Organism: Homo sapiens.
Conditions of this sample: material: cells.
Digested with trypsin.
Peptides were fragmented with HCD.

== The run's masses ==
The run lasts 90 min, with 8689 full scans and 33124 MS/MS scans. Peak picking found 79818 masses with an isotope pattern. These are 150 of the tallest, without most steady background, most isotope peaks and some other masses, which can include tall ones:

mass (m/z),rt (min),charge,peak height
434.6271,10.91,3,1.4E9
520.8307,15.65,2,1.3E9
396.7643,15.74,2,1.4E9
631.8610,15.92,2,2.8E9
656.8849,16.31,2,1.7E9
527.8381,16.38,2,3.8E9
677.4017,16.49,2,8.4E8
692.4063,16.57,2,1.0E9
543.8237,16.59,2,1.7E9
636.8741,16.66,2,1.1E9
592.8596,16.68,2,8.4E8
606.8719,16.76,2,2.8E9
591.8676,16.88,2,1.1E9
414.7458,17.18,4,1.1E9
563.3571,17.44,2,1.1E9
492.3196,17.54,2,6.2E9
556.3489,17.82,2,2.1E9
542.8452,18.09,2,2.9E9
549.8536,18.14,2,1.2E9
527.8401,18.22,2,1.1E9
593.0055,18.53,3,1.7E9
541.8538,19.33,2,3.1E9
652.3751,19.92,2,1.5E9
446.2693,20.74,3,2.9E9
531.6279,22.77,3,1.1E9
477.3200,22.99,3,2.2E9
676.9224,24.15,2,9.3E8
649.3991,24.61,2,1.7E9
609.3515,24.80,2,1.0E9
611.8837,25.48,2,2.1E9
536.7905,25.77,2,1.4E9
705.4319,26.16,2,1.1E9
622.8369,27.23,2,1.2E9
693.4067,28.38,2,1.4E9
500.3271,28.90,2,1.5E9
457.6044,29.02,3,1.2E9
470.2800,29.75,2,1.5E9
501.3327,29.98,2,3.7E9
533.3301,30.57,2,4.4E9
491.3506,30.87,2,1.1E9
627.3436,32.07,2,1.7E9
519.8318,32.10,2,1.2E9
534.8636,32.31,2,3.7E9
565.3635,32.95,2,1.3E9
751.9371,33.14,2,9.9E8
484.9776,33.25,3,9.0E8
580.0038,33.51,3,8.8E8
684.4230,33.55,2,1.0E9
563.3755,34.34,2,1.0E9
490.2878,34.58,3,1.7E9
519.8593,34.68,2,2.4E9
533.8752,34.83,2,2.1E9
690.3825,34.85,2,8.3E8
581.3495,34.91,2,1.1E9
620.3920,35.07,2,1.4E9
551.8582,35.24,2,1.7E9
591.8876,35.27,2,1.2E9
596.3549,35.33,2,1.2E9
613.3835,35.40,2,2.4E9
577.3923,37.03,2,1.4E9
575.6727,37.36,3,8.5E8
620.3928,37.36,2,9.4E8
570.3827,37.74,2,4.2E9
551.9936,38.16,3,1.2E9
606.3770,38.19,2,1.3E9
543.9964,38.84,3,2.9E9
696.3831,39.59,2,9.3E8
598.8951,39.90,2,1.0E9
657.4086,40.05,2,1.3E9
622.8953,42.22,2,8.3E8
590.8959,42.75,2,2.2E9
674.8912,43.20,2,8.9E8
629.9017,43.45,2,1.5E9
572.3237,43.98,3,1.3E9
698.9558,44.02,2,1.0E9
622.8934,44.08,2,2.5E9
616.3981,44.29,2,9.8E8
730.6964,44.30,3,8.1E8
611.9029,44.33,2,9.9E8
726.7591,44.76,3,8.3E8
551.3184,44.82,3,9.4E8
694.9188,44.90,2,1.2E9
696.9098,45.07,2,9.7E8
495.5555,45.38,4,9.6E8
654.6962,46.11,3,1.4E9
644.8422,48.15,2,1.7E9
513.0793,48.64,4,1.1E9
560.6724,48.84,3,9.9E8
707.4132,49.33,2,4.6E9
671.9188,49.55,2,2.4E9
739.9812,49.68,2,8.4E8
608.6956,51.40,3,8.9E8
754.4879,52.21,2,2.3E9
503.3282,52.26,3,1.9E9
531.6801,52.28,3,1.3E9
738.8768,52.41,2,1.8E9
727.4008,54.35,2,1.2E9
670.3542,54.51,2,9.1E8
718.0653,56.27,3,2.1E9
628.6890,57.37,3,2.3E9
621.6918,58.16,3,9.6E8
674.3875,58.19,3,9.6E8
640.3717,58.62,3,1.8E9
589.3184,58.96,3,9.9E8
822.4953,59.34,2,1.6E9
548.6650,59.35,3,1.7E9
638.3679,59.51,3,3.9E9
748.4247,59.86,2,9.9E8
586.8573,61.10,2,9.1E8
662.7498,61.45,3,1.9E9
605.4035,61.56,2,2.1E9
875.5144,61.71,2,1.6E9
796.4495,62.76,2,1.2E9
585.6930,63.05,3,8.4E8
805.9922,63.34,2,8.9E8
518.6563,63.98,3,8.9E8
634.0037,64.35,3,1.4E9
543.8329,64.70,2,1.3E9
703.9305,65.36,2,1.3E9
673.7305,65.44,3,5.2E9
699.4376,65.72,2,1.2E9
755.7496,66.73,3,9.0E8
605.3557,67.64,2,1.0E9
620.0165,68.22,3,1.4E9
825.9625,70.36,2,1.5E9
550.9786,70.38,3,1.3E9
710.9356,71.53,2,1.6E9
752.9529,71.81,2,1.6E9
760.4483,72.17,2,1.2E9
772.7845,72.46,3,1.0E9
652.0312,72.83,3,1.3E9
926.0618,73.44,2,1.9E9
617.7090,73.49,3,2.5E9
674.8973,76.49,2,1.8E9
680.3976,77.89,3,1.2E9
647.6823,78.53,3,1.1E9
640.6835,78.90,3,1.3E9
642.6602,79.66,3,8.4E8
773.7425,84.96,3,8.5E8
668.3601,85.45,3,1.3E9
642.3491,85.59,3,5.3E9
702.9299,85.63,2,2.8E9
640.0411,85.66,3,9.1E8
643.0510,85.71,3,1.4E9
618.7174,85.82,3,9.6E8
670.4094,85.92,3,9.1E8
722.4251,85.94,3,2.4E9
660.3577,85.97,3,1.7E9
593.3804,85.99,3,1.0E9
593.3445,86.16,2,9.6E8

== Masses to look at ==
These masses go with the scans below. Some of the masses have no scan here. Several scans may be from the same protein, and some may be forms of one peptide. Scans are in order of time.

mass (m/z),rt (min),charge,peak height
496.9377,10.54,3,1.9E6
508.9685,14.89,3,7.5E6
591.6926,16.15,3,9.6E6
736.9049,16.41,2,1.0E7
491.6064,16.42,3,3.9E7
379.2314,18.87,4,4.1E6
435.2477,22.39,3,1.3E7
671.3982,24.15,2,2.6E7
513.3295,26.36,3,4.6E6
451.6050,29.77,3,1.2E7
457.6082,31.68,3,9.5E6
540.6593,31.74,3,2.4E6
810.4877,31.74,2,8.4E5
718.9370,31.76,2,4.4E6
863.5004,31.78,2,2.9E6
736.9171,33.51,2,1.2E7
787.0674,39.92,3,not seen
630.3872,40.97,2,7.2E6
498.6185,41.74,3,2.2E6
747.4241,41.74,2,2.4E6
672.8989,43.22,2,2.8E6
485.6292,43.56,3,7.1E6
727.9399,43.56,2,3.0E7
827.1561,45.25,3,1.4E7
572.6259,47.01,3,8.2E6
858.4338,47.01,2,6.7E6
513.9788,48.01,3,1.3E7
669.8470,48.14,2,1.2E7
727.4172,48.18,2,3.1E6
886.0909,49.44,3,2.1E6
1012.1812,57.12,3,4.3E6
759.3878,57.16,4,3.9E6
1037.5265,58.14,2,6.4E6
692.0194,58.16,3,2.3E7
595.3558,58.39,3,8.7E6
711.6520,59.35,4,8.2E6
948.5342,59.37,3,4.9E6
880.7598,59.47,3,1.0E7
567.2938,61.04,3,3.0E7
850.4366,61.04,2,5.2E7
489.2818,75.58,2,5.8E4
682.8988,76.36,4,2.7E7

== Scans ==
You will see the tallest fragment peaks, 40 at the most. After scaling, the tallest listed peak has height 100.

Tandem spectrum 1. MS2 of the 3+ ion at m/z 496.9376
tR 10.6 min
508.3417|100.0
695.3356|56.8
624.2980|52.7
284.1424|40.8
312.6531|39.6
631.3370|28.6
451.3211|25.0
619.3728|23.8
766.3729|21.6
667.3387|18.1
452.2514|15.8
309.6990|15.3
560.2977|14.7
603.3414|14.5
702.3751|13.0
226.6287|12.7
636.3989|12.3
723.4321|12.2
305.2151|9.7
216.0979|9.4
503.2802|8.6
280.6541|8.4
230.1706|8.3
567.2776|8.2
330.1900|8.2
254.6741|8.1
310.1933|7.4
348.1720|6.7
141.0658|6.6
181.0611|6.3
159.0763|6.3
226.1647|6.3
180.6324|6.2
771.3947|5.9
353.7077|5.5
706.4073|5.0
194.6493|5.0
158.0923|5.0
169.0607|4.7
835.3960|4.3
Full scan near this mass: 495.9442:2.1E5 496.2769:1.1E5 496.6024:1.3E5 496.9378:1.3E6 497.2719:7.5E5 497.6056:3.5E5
Ranking:
1) (tmtpro)-M(ox)DGAASQGK(tmtpro) - firm
From: GTP-binding protein Rheb (RHEB, Q15382)
Matched peaks: 451.3211 y1+ | 226.1647 y1++ | 508.3417 y2+ | 254.6741 y2++ | 636.3989 y3+ | 723.4321 y4+ | 452.2514 b1+ | 567.2776 b2+ | 624.2980 b3+ | 695.3356 b4+ | 766.3729 b5+ | 619.3728 y3-NH3+ | 310.1933 y3-NH3++ | 706.4073 y4-NH3+ | 353.7077 y4-NH3++ | 503.2802 b2-CH4SO+ | 560.2977 b3-CH4SO+ | 631.3370 b4-CH4SO+ | 702.3751 b5-CH4SO+ | 835.3960 b6-H2O+ | 667.3387 a4+ | 141.0658 AS-H2O internal | 159.0763 AS internal | 216.0979 SQ internal | 305.2151 intact tag

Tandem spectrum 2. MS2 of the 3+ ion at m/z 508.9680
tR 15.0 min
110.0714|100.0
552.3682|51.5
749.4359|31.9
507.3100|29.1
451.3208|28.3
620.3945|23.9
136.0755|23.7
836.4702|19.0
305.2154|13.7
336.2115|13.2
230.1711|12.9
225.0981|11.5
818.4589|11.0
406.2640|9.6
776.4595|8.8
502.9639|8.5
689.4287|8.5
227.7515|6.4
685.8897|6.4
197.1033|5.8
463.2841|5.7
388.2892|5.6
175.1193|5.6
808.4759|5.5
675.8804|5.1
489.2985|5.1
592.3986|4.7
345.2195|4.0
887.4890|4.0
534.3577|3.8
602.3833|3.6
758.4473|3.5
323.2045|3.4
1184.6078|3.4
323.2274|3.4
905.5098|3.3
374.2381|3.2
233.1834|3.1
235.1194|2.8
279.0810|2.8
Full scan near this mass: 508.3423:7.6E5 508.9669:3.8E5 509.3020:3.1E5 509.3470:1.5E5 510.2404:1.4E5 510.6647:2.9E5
Ranking:
1) (tmtpro)-TTIESHTK(tmtpro) - firm
From: Nuclear pore complex protein Nup214 (NUP214, P35658)
Matched peaks: 451.3208 y1+ | 552.3682 y2+ | 689.4287 y3+ | 345.2195 y3++ | 776.4595 y4+ | 905.5098 y5+ | 406.2640 b1+ | 507.3100 b2+ | 620.3945 b3+ | 749.4359 b4+ | 836.4702 b5+ | 534.3577 y2-H2O+ | 336.2115 y3-H2O++ | 758.4473 y4-H2O+ | 887.4890 y5-H2O+ | 489.2985 b2-H2O+ | 602.3833 b3-H2O+ | 818.4589 b5-H2O+ | 592.3986 a3+ | 808.4759 a5+ | 502.9639 p-H2O+++ | 197.1033 SH-CO internal | 225.0981 SH internal | 110.0714 imm H | 305.2154 intact tag

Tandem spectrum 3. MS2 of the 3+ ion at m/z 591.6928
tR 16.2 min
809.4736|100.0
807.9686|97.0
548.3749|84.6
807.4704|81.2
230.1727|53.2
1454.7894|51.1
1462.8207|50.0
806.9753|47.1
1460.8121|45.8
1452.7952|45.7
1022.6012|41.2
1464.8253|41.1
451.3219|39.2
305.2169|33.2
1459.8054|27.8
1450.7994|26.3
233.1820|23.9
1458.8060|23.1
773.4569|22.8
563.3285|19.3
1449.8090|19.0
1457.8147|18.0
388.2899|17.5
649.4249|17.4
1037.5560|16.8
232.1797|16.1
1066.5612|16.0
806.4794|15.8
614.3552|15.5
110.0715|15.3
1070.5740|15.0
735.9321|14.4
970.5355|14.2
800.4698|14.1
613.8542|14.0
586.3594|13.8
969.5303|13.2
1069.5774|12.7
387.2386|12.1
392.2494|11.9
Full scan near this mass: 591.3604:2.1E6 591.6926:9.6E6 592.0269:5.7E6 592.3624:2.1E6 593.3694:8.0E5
Ranking:
1) (tmtpro)-K(tmtpro)EEETPK(tmtpro) - good
From: Remodeling and spacing factor 1 (RSF1, Q96T23)
Matched peaks: 451.3219 y1+ | 548.3749 y2+ | 649.4249 y3+ | 305.2169 intact tag

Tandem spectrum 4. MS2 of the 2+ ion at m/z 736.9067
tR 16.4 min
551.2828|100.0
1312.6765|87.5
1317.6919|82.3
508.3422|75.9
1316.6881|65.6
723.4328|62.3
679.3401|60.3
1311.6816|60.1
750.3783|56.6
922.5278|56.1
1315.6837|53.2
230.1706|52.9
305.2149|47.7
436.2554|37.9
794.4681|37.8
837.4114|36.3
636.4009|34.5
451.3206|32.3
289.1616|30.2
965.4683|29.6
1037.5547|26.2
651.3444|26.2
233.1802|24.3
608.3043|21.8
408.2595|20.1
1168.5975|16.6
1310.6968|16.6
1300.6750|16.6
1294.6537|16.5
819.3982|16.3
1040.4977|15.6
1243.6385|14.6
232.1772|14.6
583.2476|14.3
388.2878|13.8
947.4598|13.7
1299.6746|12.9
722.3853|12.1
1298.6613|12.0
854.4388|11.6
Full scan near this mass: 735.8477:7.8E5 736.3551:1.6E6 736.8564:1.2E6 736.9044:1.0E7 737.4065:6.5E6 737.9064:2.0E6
Compared with scan 1, this peptide measures about 15.99 Da lighter. The peaks in common include that scan's y1+, y2+, y3+ and y4+. Moved by the same mass: scan 1's b1+ to 436.2554, b2+ to 551.2828, b3+ to 608.3043, b4+ to 679.3401, b5+ to 750.3783.
Ranking:
1) (tmtpro)-MDGAASQGK(tmtpro) - firm
From: GTP-binding protein Rheb (RHEB, Q15382)
Matched peaks: 451.3206 y1+ | 508.3422 y2+ | 636.4009 y3+ | 723.4328 y4+ | 794.4681 y5+ | 922.5278 y7+ | 1037.5547 y8+ | 436.2554 b1+ | 551.2828 b2+ | 608.3043 b3+ | 679.3401 b4+ | 750.3783 b5+ | 837.4114 b6+ | 965.4683 b7+ | 819.3982 b6-H2O+ | 947.4598 b7-H2O+ | 408.2595 a1+ | 651.3444 a4+ | 722.3853 a5+ | 305.2149 intact tag

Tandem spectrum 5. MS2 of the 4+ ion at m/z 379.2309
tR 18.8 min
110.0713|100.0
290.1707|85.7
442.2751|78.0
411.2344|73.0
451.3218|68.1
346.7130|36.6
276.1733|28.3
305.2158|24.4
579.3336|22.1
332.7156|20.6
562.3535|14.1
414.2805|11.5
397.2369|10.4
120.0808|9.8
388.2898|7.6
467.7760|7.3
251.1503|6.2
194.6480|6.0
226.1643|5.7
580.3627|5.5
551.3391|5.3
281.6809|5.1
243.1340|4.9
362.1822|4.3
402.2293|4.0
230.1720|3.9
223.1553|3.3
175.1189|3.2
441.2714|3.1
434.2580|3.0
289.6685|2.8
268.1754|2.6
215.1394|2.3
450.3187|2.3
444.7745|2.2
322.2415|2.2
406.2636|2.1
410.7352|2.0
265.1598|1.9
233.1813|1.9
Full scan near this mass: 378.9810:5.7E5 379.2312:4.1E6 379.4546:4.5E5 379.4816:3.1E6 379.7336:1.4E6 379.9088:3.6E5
Ranking:
1) (tmtpro)-HHLELEK(tmtpro) - firm
From: Zinc finger protein 280C (ZNF280C, Q8ND82) (or a close relative)
Matched peaks: 451.3218 y1+ | 226.1643 y1++ | 580.3627 y2+ | 442.2751 b1+ | 579.3336 b2+ | 290.1707 b2++ | 346.7130 b3++ | 411.2344 b4++ | 467.7760 b5++ | 562.3535 y2-H2O+ | 281.6809 y2-H2O++ | 402.2293 b4-H2O++ | 414.2805 a1+ | 551.3391 a2+ | 215.1394 LE-CO internal | 223.1553 HL-CO internal | 243.1340 LE internal | 251.1503 HL internal | 110.0713 imm H | 305.2158 intact tag

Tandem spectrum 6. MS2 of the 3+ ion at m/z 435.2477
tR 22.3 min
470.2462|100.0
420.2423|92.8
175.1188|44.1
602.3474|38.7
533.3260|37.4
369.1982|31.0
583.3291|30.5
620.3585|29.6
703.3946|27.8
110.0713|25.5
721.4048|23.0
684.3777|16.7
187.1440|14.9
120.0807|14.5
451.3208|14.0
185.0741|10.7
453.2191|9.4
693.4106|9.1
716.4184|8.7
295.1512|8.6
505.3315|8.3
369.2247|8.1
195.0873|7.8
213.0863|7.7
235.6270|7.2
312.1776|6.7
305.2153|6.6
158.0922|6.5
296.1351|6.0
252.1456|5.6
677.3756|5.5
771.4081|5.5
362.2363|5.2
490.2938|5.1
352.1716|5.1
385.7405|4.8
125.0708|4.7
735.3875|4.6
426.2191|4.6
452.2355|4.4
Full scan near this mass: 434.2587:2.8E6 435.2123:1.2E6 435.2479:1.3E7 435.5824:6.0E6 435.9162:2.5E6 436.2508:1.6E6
Ranking:
1) (tmtpro)-DISTITGHR - firm
From: Remodeling and spacing factor 1 (RSF1, Q96T23)
Matched peaks: 175.1188 y1+ | 312.1776 y2+ | 369.1982 y3+ | 470.2462 y4+ | 235.6270 y4++ | 583.3291 y5+ | 684.3777 y6+ | 771.4081 y7+ | 420.2423 b1+ | 533.3260 b2+ | 620.3585 b3+ | 721.4048 b4+ | 158.0922 y1-NH3+ | 295.1512 y2-NH3+ | 352.1716 y3-NH3+ | 452.2355 y4-H2O+ | 453.2191 y4-NH3+ | 602.3474 b3-H2O+ | 703.3946 b4-H2O+ | 505.3315 a2+ | 693.4106 a4+ | 195.0873 GH internal | 296.1351 TGH internal | 110.0713 imm H | 305.2153 intact tag

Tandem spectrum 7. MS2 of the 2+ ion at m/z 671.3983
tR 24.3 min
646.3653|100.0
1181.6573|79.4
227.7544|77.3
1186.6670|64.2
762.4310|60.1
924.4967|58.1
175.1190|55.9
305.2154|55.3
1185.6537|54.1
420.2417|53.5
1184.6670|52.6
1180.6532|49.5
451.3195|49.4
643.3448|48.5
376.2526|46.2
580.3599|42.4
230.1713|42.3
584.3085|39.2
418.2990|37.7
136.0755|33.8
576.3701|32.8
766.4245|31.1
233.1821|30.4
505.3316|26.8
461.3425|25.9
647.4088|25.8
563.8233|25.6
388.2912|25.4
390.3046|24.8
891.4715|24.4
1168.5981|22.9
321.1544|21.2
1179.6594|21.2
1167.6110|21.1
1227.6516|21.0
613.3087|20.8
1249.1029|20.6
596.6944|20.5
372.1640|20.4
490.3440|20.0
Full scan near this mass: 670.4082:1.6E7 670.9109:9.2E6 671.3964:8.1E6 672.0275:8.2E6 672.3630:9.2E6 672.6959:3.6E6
Ranking:
1) (tmtpro)-LSAADEK(tmtpro) - firm
From: Transport and Golgi organization protein 1 homolog (MIA3, Q5JRA6)
Matched peaks: 451.3195 y1+ | 580.3599 y2+ | 766.4245 y4+ | 924.4967 y6+ | 418.2990 b1+ | 505.3316 b2+ | 576.3701 b3+ | 647.4088 b4+ | 762.4310 b5+ | 891.4715 b6+ | 390.3046 a1+ | 305.2154 intact tag

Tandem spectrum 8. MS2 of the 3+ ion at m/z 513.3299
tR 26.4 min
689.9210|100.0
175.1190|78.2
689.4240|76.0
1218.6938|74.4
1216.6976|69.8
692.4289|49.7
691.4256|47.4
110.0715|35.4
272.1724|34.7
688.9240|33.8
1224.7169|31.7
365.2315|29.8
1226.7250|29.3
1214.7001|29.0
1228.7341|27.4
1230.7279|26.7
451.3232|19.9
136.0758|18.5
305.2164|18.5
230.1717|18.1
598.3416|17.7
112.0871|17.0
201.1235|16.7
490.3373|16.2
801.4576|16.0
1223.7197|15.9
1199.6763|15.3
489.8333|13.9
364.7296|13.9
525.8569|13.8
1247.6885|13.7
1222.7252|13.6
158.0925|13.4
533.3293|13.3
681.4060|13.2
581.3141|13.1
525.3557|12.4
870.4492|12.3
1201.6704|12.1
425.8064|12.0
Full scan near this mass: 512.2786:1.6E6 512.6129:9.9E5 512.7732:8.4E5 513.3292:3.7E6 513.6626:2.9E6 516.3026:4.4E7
Ranking:
1) (tmtpro)-K(tmtpro)LQALSNR - fair
2) (tmtpro)-K(tmtpro)LAGATGRR - speculative
From: ARF GTPase-activating protein GIT1 (GIT1, Q9Y2X7), if the peptide is right
Matched peaks, assuming the first: 175.1190 y1+ | 801.4576 y7+ | 425.8064 b2++ | 489.8333 b3++ | 525.3557 b4++ | 158.0925 y1-NH3+ | 112.0871 imm R-NH3 | 305.2164 intact tag | 490.3373 b3++ M+1 | 525.8569 b4++ M+1

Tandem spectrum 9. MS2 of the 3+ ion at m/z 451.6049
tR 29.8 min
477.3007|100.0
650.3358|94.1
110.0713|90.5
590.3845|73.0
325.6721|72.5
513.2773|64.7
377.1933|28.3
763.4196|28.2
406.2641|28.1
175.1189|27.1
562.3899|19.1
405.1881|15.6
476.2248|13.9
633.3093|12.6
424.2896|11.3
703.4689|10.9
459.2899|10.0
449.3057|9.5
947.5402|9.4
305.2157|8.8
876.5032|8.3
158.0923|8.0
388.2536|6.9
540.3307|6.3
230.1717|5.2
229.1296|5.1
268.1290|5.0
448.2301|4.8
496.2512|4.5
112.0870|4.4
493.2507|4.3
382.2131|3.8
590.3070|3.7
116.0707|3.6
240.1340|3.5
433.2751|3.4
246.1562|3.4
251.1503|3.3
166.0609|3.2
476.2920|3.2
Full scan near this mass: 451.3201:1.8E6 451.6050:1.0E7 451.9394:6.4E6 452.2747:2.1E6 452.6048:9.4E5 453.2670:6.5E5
Ranking:
1) (tmtpro)-TALIHD(-h2o)GLAR - good
From: Small ribosomal subunit protein eS12 (RPS12, P25398)
Matched peaks: 175.1189 y1+ | 246.1562 y2+ | 513.2773 y5+ | 650.3358 y6+ | 325.6721 y6++ | 763.4196 y7+ | 382.2131 y7++ | 876.5032 y8+ | 947.5402 y9+ | 406.2641 b1+ | 477.3007 b2+ | 590.3845 b3+ | 703.4689 b4+ | 158.0923 y1-NH3+ | 229.1296 y2-NH3+ | 496.2512 y5-NH3+ | 633.3093 y6-NH3+ | 459.2899 b2-H2O+ | 449.3057 a2+ | 562.3899 a3+ | 251.1503 IH internal | 268.1290 D(-h2o)GL internal | 405.1881 IHD(-h2o)G internal | 110.0713 imm H | 112.0870 imm R-NH3 | 305.2157 intact tag

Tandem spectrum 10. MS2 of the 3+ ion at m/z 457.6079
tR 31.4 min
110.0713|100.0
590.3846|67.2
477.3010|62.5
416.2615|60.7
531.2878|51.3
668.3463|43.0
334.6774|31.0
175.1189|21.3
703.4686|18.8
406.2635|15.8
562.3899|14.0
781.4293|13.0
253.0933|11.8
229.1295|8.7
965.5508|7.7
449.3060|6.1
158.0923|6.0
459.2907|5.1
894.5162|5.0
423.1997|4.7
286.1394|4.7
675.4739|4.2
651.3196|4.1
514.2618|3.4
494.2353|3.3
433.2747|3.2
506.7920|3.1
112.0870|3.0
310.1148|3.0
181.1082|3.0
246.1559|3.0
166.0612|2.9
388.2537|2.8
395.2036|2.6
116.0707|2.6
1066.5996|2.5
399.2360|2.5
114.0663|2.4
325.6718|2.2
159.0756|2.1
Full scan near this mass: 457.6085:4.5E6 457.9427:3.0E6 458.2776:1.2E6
Against scan 9, this peptide measures about 18.01 Da heavier. The peaks in common include that scan's b1+, b2+, b3+, b4+, y1+ and y2+. Moved by the same mass, divided by the ion's charge: that scan's y5+ to 531.2878, y6+ to 668.3463, y6++ to 334.6774, y7+ to 781.4293, y8+ to 894.5162.
Ranking:
1) (tmtpro)-TALIHDGLAR - firm
From: Small ribosomal subunit protein eS12 (RPS12, P25398)
Matched peaks: 175.1189 y1+ | 246.1559 y2+ | 416.2615 y4+ | 531.2878 y5+ | 668.3463 y6+ | 334.6774 y6++ | 781.4293 y7+ | 894.5162 y8+ | 965.5508 y9+ | 406.2635 b1+ | 477.3010 b2+ | 590.3846 b3+ | 703.4686 b4+ | 506.7920 b7++ | 158.0923 y1-NH3+ | 229.1295 y2-NH3+ | 399.2360 y4-NH3+ | 514.2618 y5-NH3+ | 651.3196 y6-NH3+ | 325.6718 y6-H2O++ | 459.2907 b2-H2O+ | 449.3060 a2+ | 562.3899 a3+ | 675.4739 a4+ | 253.0933 HD internal | 286.1394 DGL internal | 310.1148 HDG internal | 423.1997 IHDG internal | 110.0713 imm H | 112.0870 imm R-NH3

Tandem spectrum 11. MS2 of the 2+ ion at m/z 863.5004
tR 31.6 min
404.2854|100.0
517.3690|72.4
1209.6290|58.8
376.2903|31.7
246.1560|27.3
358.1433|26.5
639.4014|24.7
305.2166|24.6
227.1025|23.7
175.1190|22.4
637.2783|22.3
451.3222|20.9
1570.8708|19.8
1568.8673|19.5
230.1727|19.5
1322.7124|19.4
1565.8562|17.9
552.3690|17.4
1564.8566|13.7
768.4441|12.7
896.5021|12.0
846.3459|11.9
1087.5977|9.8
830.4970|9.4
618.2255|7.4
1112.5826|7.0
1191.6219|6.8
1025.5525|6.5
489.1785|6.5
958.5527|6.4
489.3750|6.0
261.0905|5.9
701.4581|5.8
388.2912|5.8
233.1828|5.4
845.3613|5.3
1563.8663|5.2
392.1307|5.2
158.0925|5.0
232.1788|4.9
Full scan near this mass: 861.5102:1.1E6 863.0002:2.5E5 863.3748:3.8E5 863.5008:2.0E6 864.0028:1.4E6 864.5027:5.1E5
Ranking:
1) (tmtpro)-VLPSEQESTK(tmtpro) - firm
From: Remodeling and spacing factor 1 (RSF1, Q96T23)
Matched peaks: 451.3222 y1+ | 552.3690 y2+ | 639.4014 y3+ | 768.4441 y4+ | 896.5021 y5+ | 1025.5525 y6+ | 1112.5826 y7+ | 1209.6290 y8+ | 1322.7124 y9+ | 404.2854 b1+ | 517.3690 b2+ | 701.4581 b4+ | 830.4970 b5+ | 958.5527 b6+ | 1087.5977 b7+ | 1191.6219 y8-H2O+ | 376.2903 a1+ | 489.3750 a2+ | 305.2166 intact tag

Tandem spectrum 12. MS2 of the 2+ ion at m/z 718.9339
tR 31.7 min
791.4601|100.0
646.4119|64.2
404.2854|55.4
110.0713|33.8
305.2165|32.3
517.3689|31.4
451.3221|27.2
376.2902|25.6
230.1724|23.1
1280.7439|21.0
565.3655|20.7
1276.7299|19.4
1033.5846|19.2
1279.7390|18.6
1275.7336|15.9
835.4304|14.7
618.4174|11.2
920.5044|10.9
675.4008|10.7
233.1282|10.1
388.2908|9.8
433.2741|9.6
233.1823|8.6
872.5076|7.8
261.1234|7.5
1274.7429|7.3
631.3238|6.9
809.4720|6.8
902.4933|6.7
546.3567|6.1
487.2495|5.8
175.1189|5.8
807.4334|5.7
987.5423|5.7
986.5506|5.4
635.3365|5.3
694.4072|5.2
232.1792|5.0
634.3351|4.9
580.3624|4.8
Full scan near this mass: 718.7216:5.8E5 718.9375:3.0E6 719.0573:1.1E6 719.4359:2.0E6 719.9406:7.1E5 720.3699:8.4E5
Ranking:
1) (tmtpro)-VLEPENK(tmtpro) - firm
From: Remodeling and spacing factor 1 (RSF1, Q96T23)
Matched peaks: 451.3221 y1+ | 565.3655 y2+ | 694.4072 y3+ | 791.4601 y4+ | 920.5044 y5+ | 1033.5846 y6+ | 404.2854 b1+ | 517.3689 b2+ | 646.4119 b3+ | 872.5076 b5+ | 986.5506 b6+ | 902.4933 y5-H2O+ | 376.2902 a1+ | 618.4174 a3+ | 305.2165 intact tag

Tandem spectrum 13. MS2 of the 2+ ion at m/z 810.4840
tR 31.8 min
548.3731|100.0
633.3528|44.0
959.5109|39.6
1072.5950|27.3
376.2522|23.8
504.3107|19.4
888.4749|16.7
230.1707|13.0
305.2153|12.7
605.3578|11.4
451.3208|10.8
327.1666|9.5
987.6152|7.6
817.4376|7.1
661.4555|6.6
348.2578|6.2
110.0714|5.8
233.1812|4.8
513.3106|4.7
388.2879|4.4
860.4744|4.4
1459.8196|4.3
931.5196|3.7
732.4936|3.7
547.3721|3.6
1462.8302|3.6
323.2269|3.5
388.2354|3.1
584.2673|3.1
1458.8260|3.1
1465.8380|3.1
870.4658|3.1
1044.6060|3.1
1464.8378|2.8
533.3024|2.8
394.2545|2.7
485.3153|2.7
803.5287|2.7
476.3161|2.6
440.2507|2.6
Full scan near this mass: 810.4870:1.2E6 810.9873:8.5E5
Ranking:
1) (tmtpro)-AQEPSAAIPK(tmtpro) - firm
From: Splicing factor 3A subunit 1 (SF3A1, Q15459)
Matched peaks: 451.3208 y1+ | 548.3731 y2+ | 661.4555 y3+ | 732.4936 y4+ | 803.5287 y5+ | 987.6152 y7+ | 376.2522 b1+ | 504.3107 b2+ | 633.3528 b3+ | 817.4376 b5+ | 888.4749 b6+ | 959.5109 b7+ | 1072.5950 b8+ | 870.4658 b6-H2O+ | 348.2578 a1+ | 476.3161 a2+ | 605.3578 a3+ | 860.4744 a6+ | 931.5196 a7+ | 1044.6060 a8+ | 327.1666 PSAA internal | 440.2507 PSAAI internal | 305.2153 intact tag

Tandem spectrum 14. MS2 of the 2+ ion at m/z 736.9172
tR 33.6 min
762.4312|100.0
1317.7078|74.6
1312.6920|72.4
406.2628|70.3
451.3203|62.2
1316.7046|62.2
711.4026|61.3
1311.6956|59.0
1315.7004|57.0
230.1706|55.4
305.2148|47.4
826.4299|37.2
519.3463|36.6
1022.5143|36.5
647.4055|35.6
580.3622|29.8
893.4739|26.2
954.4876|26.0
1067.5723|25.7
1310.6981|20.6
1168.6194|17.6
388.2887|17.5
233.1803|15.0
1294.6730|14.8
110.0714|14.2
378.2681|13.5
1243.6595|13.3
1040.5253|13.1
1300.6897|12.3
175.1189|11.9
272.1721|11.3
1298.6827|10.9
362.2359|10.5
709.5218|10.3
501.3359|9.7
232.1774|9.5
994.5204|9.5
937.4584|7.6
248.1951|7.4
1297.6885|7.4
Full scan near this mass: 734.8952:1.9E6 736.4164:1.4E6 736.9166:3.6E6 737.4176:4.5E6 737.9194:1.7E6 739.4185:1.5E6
Ranking:
1) (tmtpro)-TLQDMEK(tmtpro) - firm
From: Transport and Golgi organization protein 1 homolog (MIA3, Q5JRA6)
Matched peaks: 451.3203 y1+ | 580.3622 y2+ | 711.4026 y3+ | 826.4299 y4+ | 954.4876 y5+ | 1067.5723 y6+ | 406.2628 b1+ | 519.3463 b2+ | 647.4055 b3+ | 762.4312 b4+ | 893.4739 b5+ | 1022.5143 b6+ | 937.4584 y5-NH3+ | 501.3359 b2-H2O+ | 378.2681 a1+ | 994.5204 a6+ | 305.2148 intact tag

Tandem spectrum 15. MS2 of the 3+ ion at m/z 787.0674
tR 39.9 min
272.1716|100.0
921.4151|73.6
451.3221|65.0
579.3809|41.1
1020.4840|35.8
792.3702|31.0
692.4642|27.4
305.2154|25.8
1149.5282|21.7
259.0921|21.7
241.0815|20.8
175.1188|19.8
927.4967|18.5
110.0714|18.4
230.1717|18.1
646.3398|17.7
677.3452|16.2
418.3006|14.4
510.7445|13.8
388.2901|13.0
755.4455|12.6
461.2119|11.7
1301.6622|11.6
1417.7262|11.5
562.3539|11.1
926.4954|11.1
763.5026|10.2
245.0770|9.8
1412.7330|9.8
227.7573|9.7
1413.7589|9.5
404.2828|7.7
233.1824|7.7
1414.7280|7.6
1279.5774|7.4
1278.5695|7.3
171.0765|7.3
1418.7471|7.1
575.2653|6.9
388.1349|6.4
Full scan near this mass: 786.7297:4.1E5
Ranking:
1) (tmtpro)-GEGEDEVEEESTALQK(tmtpro) via the M+1 peak - firm
From: Remodeling and spacing factor 1 (RSF1, Q96T23)
Matched peaks: 451.3221 y1+ | 579.3809 y2+ | 692.4642 y3+ | 763.5026 y4+ | 677.3452 b4+ | 792.3702 b5+ | 921.4151 b6+ | 1020.4840 b7+ | 1149.5282 b8+ | 1278.5695 b9+ | 562.3539 y2-NH3+ | 241.0815 EE-H2O internal | 245.0770 ED internal | 259.0921 EE internal | 388.1349 EEE internal | 305.2154 intact tag | 1279.5774 b9+ M+1

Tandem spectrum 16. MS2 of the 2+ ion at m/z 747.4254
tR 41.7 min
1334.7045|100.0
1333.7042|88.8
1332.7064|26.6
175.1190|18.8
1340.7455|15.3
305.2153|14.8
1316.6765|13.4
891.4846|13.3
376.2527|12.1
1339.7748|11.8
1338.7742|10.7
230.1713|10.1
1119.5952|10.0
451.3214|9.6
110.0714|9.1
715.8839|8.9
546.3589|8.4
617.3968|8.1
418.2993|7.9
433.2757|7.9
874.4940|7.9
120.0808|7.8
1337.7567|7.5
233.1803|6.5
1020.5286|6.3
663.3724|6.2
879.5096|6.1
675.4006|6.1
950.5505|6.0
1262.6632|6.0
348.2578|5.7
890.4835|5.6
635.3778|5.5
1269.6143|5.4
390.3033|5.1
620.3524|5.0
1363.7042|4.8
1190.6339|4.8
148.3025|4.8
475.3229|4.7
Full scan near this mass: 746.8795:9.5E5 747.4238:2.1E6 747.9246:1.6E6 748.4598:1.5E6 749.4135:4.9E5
Ranking:
1) (tmtpro)-AVEAAQVAFQR - good
From: Retinaldehyde dehydrogenase 3 (ALDH1A3, P47895)
Matched peaks: 175.1190 y1+ | 620.3524 y5+ | 890.4835 y8+ | 376.2527 b1+ | 475.3229 b2+ | 675.4006 b4+ | 874.4940 b6+ | 348.2578 a1+ | 120.0808 imm F | 305.2153 intact tag

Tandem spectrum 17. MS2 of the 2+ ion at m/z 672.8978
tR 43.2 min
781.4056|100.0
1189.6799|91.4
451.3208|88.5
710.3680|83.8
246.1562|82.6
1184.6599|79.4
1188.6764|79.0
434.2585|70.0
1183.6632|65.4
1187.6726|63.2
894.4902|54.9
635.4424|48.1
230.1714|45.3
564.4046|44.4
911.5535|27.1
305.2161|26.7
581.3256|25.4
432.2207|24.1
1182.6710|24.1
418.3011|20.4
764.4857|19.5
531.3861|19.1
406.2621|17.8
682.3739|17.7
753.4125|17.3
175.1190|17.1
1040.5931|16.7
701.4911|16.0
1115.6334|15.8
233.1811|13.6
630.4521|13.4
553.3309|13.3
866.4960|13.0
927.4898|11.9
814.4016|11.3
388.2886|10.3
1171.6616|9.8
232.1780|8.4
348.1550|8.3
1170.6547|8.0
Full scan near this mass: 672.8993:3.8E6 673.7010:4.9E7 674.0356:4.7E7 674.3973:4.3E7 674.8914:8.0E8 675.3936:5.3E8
Ranking:
1) (tmtpro)-LIVAPDADAR - firm
From: Zinc transporter 7 (SLC30A7, Q8NEW0)
Matched peaks: 175.1190 y1+ | 246.1562 y2+ | 432.2207 y4+ | 814.4016 y8+ | 927.4898 y9+ | 418.3011 b1+ | 531.3861 b2+ | 630.4521 b3+ | 701.4911 b4+ | 1170.6547 b9+ | 305.2161 intact tag | 1171.6616 b9+ M+1

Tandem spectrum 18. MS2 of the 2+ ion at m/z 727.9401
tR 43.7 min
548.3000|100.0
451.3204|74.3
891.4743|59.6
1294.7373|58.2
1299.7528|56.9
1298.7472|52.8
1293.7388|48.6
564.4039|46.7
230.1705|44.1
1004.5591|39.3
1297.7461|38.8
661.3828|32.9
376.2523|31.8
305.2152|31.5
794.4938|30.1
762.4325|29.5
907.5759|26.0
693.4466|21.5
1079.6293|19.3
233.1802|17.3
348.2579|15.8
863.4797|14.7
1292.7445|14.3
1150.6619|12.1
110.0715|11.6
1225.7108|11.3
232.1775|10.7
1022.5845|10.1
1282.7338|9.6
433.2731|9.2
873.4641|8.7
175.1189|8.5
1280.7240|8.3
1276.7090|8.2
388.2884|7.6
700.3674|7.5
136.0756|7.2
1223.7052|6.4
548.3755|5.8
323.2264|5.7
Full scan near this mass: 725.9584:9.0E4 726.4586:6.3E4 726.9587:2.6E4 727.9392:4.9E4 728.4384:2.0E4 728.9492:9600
Ranking:
1) (tmtpro)-AGDITELK(tmtpro) - firm
From: Enhancer of mRNA-decapping protein 3 (EDC3, Q96F86)
Matched peaks: 451.3204 y1+ | 564.4039 y2+ | 693.4466 y3+ | 794.4938 y4+ | 907.5759 y5+ | 1079.6293 y7+ | 376.2523 b1+ | 433.2731 b2+ | 548.3000 b3+ | 661.3828 b4+ | 762.4325 b5+ | 891.4743 b6+ | 1004.5591 b7+ | 873.4641 b6-H2O+ | 348.2579 a1+ | 863.4797 a6+ | 305.2152 intact tag

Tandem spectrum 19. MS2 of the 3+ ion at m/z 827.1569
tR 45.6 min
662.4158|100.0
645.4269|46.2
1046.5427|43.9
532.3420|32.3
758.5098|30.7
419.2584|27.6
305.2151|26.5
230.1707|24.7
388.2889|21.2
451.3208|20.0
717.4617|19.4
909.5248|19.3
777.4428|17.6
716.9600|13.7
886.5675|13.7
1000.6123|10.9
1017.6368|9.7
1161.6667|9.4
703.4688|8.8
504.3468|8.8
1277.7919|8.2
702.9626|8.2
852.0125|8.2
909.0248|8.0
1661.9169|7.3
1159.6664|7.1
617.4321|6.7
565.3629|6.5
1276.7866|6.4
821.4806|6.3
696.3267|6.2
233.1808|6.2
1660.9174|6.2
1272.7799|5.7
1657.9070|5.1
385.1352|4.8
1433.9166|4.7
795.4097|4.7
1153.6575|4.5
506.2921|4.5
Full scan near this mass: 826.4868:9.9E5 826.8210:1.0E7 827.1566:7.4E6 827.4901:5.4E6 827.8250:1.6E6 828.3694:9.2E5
Ranking:
1) (tmtpro)-NLLIQNK(tmtpro)PGDDPNK(tmtpro) via the M+1 peak - good
From: Nuclear pore complex protein Nup214 (NUP214, P35658)
Matched peaks: 451.3208 y1+ | 565.3629 y2+ | 662.4158 y3+ | 777.4428 y4+ | 1046.5427 y7+ | 419.2584 b1+ | 532.3420 b2+ | 645.4269 b3+ | 758.5098 b4+ | 886.5675 b5+ | 1000.6123 b6+ | 716.9600 b7++ | 909.0248 b11++ | 504.3468 a2+ | 617.4321 a3+ | 385.1352 PGDD internal | 305.2151 intact tag | 717.4617 b7++ M+1 | 909.5248 b11++ M+1

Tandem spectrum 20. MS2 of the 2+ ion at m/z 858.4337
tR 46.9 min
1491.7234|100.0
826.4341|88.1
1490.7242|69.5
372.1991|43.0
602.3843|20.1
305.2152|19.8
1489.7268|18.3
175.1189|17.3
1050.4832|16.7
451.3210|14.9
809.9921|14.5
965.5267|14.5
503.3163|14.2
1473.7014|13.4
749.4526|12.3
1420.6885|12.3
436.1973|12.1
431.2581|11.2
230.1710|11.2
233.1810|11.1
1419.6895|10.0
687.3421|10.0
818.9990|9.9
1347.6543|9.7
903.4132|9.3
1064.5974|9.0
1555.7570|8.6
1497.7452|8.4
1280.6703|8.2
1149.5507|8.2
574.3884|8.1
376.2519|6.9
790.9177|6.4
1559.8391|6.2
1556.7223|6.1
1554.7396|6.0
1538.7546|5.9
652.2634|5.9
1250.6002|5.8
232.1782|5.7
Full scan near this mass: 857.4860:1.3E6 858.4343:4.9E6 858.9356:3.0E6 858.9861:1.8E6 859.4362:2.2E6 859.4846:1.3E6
Ranking:
1) (tmtpro)-PTVFSEVTDNM(ox)R - firm
From: Retinaldehyde dehydrogenase 3 (ALDH1A3, P47895)
Matched peaks: 175.1189 y1+ | 436.1973 y3+ | 503.3163 b2+ | 602.3843 b3+ | 749.4526 b4+ | 965.5267 b6+ | 1064.5974 b7+ | 1280.6703 b9+ | 372.1991 y3-CH4SO+ | 687.3421 y6-CH4SO+ | 903.4132 y8-CH4SO+ | 1050.4832 y9-CH4SO+ | 1149.5507 y10-CH4SO+ | 1250.6002 y11-CH4SO+ | 574.3884 a3+ | 826.4341 p-CH4SO++ | 305.2152 intact tag

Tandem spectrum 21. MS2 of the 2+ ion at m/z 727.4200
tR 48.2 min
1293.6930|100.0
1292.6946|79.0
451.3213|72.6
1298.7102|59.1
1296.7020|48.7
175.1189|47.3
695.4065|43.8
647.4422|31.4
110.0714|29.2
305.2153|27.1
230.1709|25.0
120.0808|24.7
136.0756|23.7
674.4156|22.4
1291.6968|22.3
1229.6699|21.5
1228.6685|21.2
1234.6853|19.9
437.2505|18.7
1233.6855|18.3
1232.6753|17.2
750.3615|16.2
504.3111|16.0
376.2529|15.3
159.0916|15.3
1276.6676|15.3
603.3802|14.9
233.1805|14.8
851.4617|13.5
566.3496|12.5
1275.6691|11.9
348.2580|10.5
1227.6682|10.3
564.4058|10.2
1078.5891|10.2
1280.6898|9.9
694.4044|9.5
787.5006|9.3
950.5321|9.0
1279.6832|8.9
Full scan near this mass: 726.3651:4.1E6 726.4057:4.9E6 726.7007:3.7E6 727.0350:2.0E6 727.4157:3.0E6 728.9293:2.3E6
Ranking:
1) (tmtpro)-AQVALTEYVR - firm
From: Nuclear receptor subfamily 2 group F member 6 (NR2F6, P10588)
Matched peaks: 175.1189 y1+ | 437.2505 y3+ | 851.4617 y7+ | 950.5321 y8+ | 1078.5891 y9+ | 376.2529 b1+ | 504.3111 b2+ | 603.3802 b3+ | 674.4156 b4+ | 787.5006 b5+ | 348.2580 a1+ | 136.0756 imm Y | 305.2153 intact tag

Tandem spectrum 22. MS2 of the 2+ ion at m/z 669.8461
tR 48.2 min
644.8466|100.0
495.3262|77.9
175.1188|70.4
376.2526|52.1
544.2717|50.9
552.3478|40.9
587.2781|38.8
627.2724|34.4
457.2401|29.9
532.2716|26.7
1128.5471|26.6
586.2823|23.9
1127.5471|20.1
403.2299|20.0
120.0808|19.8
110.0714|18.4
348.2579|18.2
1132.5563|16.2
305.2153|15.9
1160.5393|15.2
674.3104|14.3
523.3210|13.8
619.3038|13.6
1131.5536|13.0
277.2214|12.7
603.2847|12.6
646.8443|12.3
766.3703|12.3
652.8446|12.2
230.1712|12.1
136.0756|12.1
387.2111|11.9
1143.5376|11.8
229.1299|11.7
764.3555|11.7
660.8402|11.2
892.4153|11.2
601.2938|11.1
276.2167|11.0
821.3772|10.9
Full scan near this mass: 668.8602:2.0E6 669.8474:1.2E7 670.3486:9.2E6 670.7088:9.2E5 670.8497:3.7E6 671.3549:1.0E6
Ranking: no reliable match

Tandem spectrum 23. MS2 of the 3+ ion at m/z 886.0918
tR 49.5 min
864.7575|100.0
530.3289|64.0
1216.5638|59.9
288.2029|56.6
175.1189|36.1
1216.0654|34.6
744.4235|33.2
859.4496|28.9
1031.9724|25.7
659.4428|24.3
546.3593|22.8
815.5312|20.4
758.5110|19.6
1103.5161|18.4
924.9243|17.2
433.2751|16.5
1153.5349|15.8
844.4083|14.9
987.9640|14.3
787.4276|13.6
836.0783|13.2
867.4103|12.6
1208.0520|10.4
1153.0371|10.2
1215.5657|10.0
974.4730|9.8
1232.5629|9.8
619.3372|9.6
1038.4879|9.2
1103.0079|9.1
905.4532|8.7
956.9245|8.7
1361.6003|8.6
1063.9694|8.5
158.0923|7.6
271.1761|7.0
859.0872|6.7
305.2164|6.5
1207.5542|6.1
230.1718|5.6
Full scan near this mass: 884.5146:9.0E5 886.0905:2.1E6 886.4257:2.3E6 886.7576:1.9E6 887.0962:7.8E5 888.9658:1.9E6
Ranking:
1) (tmtpro)-M(ox)ETASELGREEEDDVDLELR - firm
From: Pre-mRNA-splicing factor SYF1 (XAB2, Q9HCS7)
Matched peaks: 175.1189 y1+ | 288.2029 y2+ | 530.3289 y4+ | 744.4235 y6+ | 859.4496 y7+ | 974.4730 y8+ | 1103.5161 y9+ | 1232.5629 y10+ | 1361.6003 y11+ | 844.4083 y14++ | 987.9640 y17++ | 1038.4879 y18++ | 1103.0079 y19++ | 956.9245 b14++ | 1063.9694 b16++ | 158.0923 y1-NH3+ | 271.1761 y2-NH3+ | 905.4532 b6-CH4SO+ | 864.7575 p-CH4SO+++ | 305.2164 intact tag

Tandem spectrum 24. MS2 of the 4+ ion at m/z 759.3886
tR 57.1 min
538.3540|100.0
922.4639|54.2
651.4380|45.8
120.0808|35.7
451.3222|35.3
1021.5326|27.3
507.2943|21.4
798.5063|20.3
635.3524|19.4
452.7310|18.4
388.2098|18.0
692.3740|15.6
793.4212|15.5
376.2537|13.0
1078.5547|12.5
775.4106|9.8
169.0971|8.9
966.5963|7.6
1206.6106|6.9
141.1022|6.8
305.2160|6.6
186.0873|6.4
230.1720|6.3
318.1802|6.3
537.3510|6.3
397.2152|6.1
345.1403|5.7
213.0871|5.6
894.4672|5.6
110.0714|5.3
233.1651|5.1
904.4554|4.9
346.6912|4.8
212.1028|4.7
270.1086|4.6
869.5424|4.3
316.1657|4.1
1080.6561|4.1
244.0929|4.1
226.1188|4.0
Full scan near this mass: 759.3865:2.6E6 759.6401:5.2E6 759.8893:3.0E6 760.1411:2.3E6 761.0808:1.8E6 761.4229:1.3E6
Ranking:
1) (tmtpro)-AMQGTEVGQTDQTDSTGGPAFLSK(tmtpro) - firm
From: Transport and Golgi organization protein 1 homolog (MIA3, Q5JRA6)
Matched peaks: 451.3222 y1+ | 538.3540 y2+ | 651.4380 y3+ | 798.5063 y4+ | 869.5424 y5+ | 966.5963 y6+ | 376.2537 b1+ | 507.2943 b2+ | 635.3524 b3+ | 692.3740 b4+ | 793.4212 b5+ | 922.4639 b6+ | 1021.5326 b7+ | 1078.5547 b8+ | 1206.6106 b9+ | 775.4106 b5-H2O+ | 904.4554 b6-H2O+ | 894.4672 a6+ | 141.1022 PA-CO internal | 169.0971 PA internal | 186.0873 QG internal | 212.1028 GGP internal | 226.1188 GPA internal | 244.0929 DQ internal | 316.1657 PAF internal | 345.1403 QTD internal | 120.0808 imm F | 305.2160 intact tag

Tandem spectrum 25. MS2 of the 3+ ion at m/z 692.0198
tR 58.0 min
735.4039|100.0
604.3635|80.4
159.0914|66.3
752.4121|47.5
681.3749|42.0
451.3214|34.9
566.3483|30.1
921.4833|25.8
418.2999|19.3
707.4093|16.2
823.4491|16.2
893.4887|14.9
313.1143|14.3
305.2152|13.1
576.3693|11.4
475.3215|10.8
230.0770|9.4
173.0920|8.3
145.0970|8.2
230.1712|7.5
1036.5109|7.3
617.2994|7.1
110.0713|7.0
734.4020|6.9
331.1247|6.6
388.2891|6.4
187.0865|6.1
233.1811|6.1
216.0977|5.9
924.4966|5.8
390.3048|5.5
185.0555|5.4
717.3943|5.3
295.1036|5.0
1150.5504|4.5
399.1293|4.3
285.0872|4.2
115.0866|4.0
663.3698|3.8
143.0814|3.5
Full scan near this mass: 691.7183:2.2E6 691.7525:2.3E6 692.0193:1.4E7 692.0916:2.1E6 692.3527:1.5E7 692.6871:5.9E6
Ranking:
1) (tmtpro)-LGEMWN(deam)NTAADDK(tmtpro) - good
2) (tmtpro)-LGEMWNN(deam)TAADDK(tmtpro) - speculative
From: High mobility group protein B1 (HMGB1, P09429) (or a close relative)
Matched peaks, assuming the first: 451.3214 y1+ | 566.3483 y2+ | 681.3749 y3+ | 752.4121 y4+ | 823.4491 y5+ | 924.4966 y6+ | 418.2999 b1+ | 475.3215 b2+ | 604.3635 b3+ | 735.4039 b4+ | 921.4833 b5+ | 1036.5109 b6+ | 1150.5504 b7+ | 663.3698 y3-H2O+ | 734.4020 y4-H2O+ | 717.3943 b4-H2O+ | 390.3048 a1+ | 576.3693 a3+ | 707.4093 a4+ | 893.4887 a5+ | 115.0866 AA-CO internal | 143.0814 AA internal | 145.0970 TA-CO internal | 173.0920 TA internal | 216.0977 NT internal | 230.0770 N(deam)N internal | 313.1143 N(deam)NT-H2O internal | 331.1247 N(deam)NT internal | 159.0914 imm W | 305.2152 intact tag

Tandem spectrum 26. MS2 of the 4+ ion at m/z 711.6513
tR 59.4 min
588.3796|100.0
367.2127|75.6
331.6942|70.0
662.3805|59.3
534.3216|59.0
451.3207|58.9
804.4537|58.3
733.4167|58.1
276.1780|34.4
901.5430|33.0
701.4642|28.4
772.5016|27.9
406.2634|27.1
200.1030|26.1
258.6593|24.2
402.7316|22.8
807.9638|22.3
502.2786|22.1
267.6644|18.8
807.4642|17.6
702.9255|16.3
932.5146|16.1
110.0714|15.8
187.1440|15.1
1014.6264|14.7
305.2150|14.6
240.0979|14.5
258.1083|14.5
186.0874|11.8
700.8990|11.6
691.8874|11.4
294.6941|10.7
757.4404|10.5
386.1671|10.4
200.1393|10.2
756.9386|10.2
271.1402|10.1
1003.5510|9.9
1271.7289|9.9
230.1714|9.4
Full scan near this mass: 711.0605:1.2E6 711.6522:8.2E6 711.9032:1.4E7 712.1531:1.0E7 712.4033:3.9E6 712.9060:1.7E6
Ranking:
1) (tmtpro)-TQQAAQANITLQEQIEAIHK(tmtpro) - firm
From: Splicing factor 3A subunit 1 (SF3A1, Q15459)
Matched peaks: 451.3207 y1+ | 588.3796 y2+ | 294.6941 y2++ | 701.4642 y3+ | 772.5016 y4+ | 901.5430 y5+ | 1014.6264 y6+ | 1271.7289 y8+ | 756.9386 y10++ | 807.4642 y11++ | 406.2634 b1+ | 534.3216 b2+ | 662.3805 b3+ | 733.4167 b4+ | 804.4537 b5+ | 932.5146 b6+ | 1003.5510 b7+ | 691.8874 y9-NH3++ | 186.0874 AN internal | 200.1030 QA internal | 240.0979 QE-H2O internal | 258.1083 QE internal | 271.1402 QAA internal | 386.1671 QEQ internal | 110.0714 imm H | 305.2150 intact tag | 757.4404 y10++ M+1 | 807.9638 y11++ M+1

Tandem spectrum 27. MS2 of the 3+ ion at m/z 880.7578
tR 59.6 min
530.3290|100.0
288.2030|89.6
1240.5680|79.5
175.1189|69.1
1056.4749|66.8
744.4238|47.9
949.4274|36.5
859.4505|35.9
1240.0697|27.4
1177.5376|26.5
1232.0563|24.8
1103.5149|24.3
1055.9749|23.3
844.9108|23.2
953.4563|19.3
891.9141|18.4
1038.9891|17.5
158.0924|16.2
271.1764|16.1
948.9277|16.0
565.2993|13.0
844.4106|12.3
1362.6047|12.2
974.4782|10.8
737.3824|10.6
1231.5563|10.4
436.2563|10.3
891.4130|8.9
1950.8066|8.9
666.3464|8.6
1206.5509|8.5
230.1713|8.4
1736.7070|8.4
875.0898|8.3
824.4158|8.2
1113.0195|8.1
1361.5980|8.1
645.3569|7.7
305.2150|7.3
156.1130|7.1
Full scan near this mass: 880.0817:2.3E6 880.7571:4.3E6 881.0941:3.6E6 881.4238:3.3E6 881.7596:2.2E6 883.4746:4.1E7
Compared with scan 23, this peptide measures about 16.00 Da lighter. The peaks in common include that scan's y2+, y4+, y6+, y7+, y8+, y9+, y11+ and y14++. Moved by the same mass, divided by the ion's charge: that scan's b14++ to 948.9277, b16++ to 1055.9749.
Ranking:
1) (tmtpro)-METASELGREEEDDVDLELR - firm
From: Pre-mRNA-splicing factor SYF1 (XAB2, Q9HCS7)
Matched peaks: 175.1189 y1+ | 288.2030 y2+ | 530.3290 y4+ | 645.3569 y5+ | 744.4238 y6+ | 859.4505 y7+ | 974.4782 y8+ | 1103.5149 y9+ | 1361.5980 y11+ | 844.4106 y14++ | 436.2563 b1+ | 565.2993 b2+ | 666.3464 b3+ | 737.3824 b4+ | 824.4158 b5+ | 953.4563 b6+ | 891.4130 b13++ | 948.9277 b14++ | 1055.9749 b16++ | 158.0924 y1-NH3+ | 271.1764 y2-NH3+ | 875.0898 p-NH3+++ | 305.2150 intact tag | 844.9108 y14++ M+1 | 891.9141 b13++ M+1 | 1362.6047 y11+ M+1

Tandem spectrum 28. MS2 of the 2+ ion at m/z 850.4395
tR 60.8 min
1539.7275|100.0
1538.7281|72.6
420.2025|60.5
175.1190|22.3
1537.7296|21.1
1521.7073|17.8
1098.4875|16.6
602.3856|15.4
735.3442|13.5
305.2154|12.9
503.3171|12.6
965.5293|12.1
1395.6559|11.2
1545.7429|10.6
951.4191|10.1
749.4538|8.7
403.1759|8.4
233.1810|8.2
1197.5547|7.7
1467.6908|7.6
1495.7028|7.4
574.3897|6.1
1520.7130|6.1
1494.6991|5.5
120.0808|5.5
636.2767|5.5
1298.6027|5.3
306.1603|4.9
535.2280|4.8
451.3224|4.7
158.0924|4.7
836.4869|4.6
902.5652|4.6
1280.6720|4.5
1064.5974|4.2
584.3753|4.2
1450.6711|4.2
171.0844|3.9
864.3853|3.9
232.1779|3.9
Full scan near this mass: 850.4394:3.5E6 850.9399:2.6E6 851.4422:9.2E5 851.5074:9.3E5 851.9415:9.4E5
Relative to scan 20, this peptide measures about 15.99 Da lighter. The peaks in common include that scan's b2+, b3+, b4+, b6+, b7+, b9+ and y1+. Moved by the same mass: that scan's y3+ to 420.2025.
Ranking:
1) (tmtpro)-PTVFSEVTDNMR - firm
From: Retinaldehyde dehydrogenase 3 (ALDH1A3, P47895)
Matched peaks: 175.1190 y1+ | 306.1603 y2+ | 420.2025 y3+ | 535.2280 y4+ | 636.2767 y5+ | 735.3442 y6+ | 864.3853 y7+ | 951.4191 y8+ | 1098.4875 y9+ | 1197.5547 y10+ | 1298.6027 y11+ | 503.3171 b2+ | 602.3856 b3+ | 749.4538 b4+ | 836.4869 b5+ | 965.5293 b6+ | 1064.5974 b7+ | 1280.6720 b9+ | 158.0924 y1-NH3+ | 403.1759 y3-NH3+ | 584.3753 b3-H2O+ | 574.3897 a3+ | 120.0808 imm F | 305.2154 intact tag

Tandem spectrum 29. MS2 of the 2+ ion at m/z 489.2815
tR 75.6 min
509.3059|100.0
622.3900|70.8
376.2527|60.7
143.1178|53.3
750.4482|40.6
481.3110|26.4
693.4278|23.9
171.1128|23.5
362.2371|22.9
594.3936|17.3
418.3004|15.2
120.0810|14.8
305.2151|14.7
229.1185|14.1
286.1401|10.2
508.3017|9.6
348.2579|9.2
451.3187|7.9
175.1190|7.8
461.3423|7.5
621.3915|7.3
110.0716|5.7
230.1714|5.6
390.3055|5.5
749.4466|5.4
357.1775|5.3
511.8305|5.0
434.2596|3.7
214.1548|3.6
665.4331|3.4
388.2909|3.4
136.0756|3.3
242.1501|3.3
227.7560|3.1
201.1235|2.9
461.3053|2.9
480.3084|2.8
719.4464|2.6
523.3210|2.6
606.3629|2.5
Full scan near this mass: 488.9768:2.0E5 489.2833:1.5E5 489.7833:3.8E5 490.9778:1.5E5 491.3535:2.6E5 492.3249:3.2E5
Ranking: no reliable match

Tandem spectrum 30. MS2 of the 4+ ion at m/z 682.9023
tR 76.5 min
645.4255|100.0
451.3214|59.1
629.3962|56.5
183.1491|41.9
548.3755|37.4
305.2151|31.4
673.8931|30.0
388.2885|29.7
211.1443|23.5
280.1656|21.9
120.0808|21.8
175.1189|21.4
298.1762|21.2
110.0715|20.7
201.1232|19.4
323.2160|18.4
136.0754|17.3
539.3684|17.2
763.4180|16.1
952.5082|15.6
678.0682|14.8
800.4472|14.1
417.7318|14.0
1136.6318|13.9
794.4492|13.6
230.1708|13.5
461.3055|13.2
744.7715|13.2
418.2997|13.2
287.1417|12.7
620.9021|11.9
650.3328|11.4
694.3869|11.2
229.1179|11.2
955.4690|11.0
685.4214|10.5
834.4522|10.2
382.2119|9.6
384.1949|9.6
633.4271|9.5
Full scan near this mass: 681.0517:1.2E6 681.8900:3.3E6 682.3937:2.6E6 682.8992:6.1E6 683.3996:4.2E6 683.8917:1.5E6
Ranking:
1) (ac)-MLPLSIK(tmtpro)DDEYK(tmtpro)PPK(tmtpro) - firm
From: Zinc transporter 7 (SLC30A7, Q8NEW0)
Matched peaks: 451.3214 y1+ | 548.3755 y2+ | 645.4255 y3+ | 323.2160 y3++ | 539.3684 y4++ | 620.9021 y5++ | 685.4214 y6++ | 800.4472 y8++ | 678.0682 y9+++ | 744.7715 y11+++ | 287.1417 b2+ | 384.1949 b3+ | 280.1656 PLS-H2O internal | 298.1762 PLS internal | 633.4271 SIK(tmtpro) internal | 136.0754 imm Y | 305.2151 intact tag

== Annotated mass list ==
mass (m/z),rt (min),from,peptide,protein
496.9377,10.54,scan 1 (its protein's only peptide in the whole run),(tmtpro)-M(ox)DGAASQGK(tmtpro),RHEB (rests on one peptide)
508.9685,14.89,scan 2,(tmtpro)-TTIESHTK(tmtpro),NUP214
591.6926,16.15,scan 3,(tmtpro)-K(tmtpro)EEETPK(tmtpro),RSF1
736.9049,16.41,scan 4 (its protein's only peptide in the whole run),(tmtpro)-MDGAASQGK(tmtpro),RHEB (rests on one peptide)
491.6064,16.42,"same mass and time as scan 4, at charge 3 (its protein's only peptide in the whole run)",(tmtpro)-MDGAASQGK(tmtpro),RHEB (rests on one peptide)
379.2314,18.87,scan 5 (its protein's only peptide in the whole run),(tmtpro)-HHLELEK(tmtpro),ZNF280C (or a close relative) (rests on one peptide)
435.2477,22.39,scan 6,(tmtpro)-DISTITGHR,RSF1
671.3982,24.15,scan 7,(tmtpro)-LSAADEK(tmtpro),MIA3
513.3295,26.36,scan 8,(tmtpro)-K(tmtpro)LQALSNR (uncertain),"GIT1, if the peptide is right"
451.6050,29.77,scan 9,(tmtpro)-TALIHD(-h2o)GLAR,RPS12
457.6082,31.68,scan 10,(tmtpro)-TALIHDGLAR,RPS12
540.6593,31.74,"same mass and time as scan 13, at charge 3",(tmtpro)-AQEPSAAIPK(tmtpro),SF3A1
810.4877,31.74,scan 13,(tmtpro)-AQEPSAAIPK(tmtpro),SF3A1
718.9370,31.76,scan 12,(tmtpro)-VLEPENK(tmtpro),RSF1
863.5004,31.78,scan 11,(tmtpro)-VLPSEQESTK(tmtpro),RSF1
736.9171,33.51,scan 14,(tmtpro)-TLQDMEK(tmtpro),MIA3
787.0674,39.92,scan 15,(tmtpro)-GEGEDEVEEESTALQK(tmtpro) via the M+1 peak,RSF1
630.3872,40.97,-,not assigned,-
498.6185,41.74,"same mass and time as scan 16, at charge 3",(tmtpro)-AVEAAQVAFQR,ALDH1A3
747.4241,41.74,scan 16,(tmtpro)-AVEAAQVAFQR,ALDH1A3
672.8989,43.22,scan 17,(tmtpro)-LIVAPDADAR,SLC30A7
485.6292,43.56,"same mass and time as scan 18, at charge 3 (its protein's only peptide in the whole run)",(tmtpro)-AGDITELK(tmtpro),EDC3 (rests on one peptide)
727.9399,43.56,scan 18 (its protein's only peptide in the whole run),(tmtpro)-AGDITELK(tmtpro),EDC3 (rests on one peptide)
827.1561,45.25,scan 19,(tmtpro)-NLLIQNK(tmtpro)PGDDPNK(tmtpro) via the M+1 peak,NUP214
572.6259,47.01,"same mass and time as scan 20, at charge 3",(tmtpro)-PTVFSEVTDNM(ox)R,ALDH1A3
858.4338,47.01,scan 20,(tmtpro)-PTVFSEVTDNM(ox)R,ALDH1A3
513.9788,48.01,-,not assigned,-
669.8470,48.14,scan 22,not assigned,-
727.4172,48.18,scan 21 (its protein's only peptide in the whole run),(tmtpro)-AQVALTEYVR,NR2F6 (rests on one peptide)
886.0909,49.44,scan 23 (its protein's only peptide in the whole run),(tmtpro)-M(ox)ETASELGREEEDDVDLELR,XAB2 (rests on one peptide)
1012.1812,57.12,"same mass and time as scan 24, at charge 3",(tmtpro)-AMQGTEVGQTDQTDSTGGPAFLSK(tmtpro),MIA3
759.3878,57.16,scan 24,(tmtpro)-AMQGTEVGQTDQTDSTGGPAFLSK(tmtpro),MIA3
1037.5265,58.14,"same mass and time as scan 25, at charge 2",(tmtpro)-LGEMWN(deam)NTAADDK(tmtpro) (site uncertain),HMGB1 (or a close relative)
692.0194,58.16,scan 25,(tmtpro)-LGEMWN(deam)NTAADDK(tmtpro) (site uncertain),HMGB1 (or a close relative)
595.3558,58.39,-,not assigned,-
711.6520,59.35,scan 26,(tmtpro)-TQQAAQANITLQEQIEAIHK(tmtpro),SF3A1
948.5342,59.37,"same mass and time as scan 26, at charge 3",(tmtpro)-TQQAAQANITLQEQIEAIHK(tmtpro),SF3A1
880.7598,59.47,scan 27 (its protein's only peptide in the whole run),(tmtpro)-METASELGREEEDDVDLELR,XAB2 (rests on one peptide)
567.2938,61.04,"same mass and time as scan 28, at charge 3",(tmtpro)-PTVFSEVTDNMR,ALDH1A3
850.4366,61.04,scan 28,(tmtpro)-PTVFSEVTDNMR,ALDH1A3
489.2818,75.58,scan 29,not assigned,-
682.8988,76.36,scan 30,(ac)-MLPLSIK(tmtpro)DDEYK(tmtpro)PPK(tmtpro),SLC30A7

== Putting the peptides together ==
- Scans 2 and 19: 2 peptides of Nuclear pore complex protein Nup214 (NUP214, P35658). These scans cover residues 66-79 and 923-930 of its 2090 residues.
- Scans 3, 6, 11, 12 and 15: 5 peptides of Remodeling and spacing factor 1 (RSF1, Q96T23). These scans cover residues 237-243, 752-758, 801-816, 1051-1059 and 1329-1338 of its 1441 residues.
- Scans 7, 14 and 24: 3 peptides of Transport and Golgi organization protein 1 homolog (MIA3, Q5JRA6). These scans cover residues 161-167, 696-719 and 1552-1558 of its 1907 residues.
- Scans 13 and 26: 2 peptides of Splicing factor 3A subunit 1 (SF3A1, Q15459). These scans cover residues 106-115 and 512-531 of its 793 residues.
- Scans 16, 20 and 28: 2 peptides of Retinaldehyde dehydrogenase 3 (ALDH1A3, P47895). These scans cover residues 74-84 and 395-406 of its 512 residues.
- Scans 17 and 30: 2 peptides of Zinc transporter 7 (SLC30A7, Q8NEW0). These scans cover residues 1-15 and 340-349 of its 376 residues.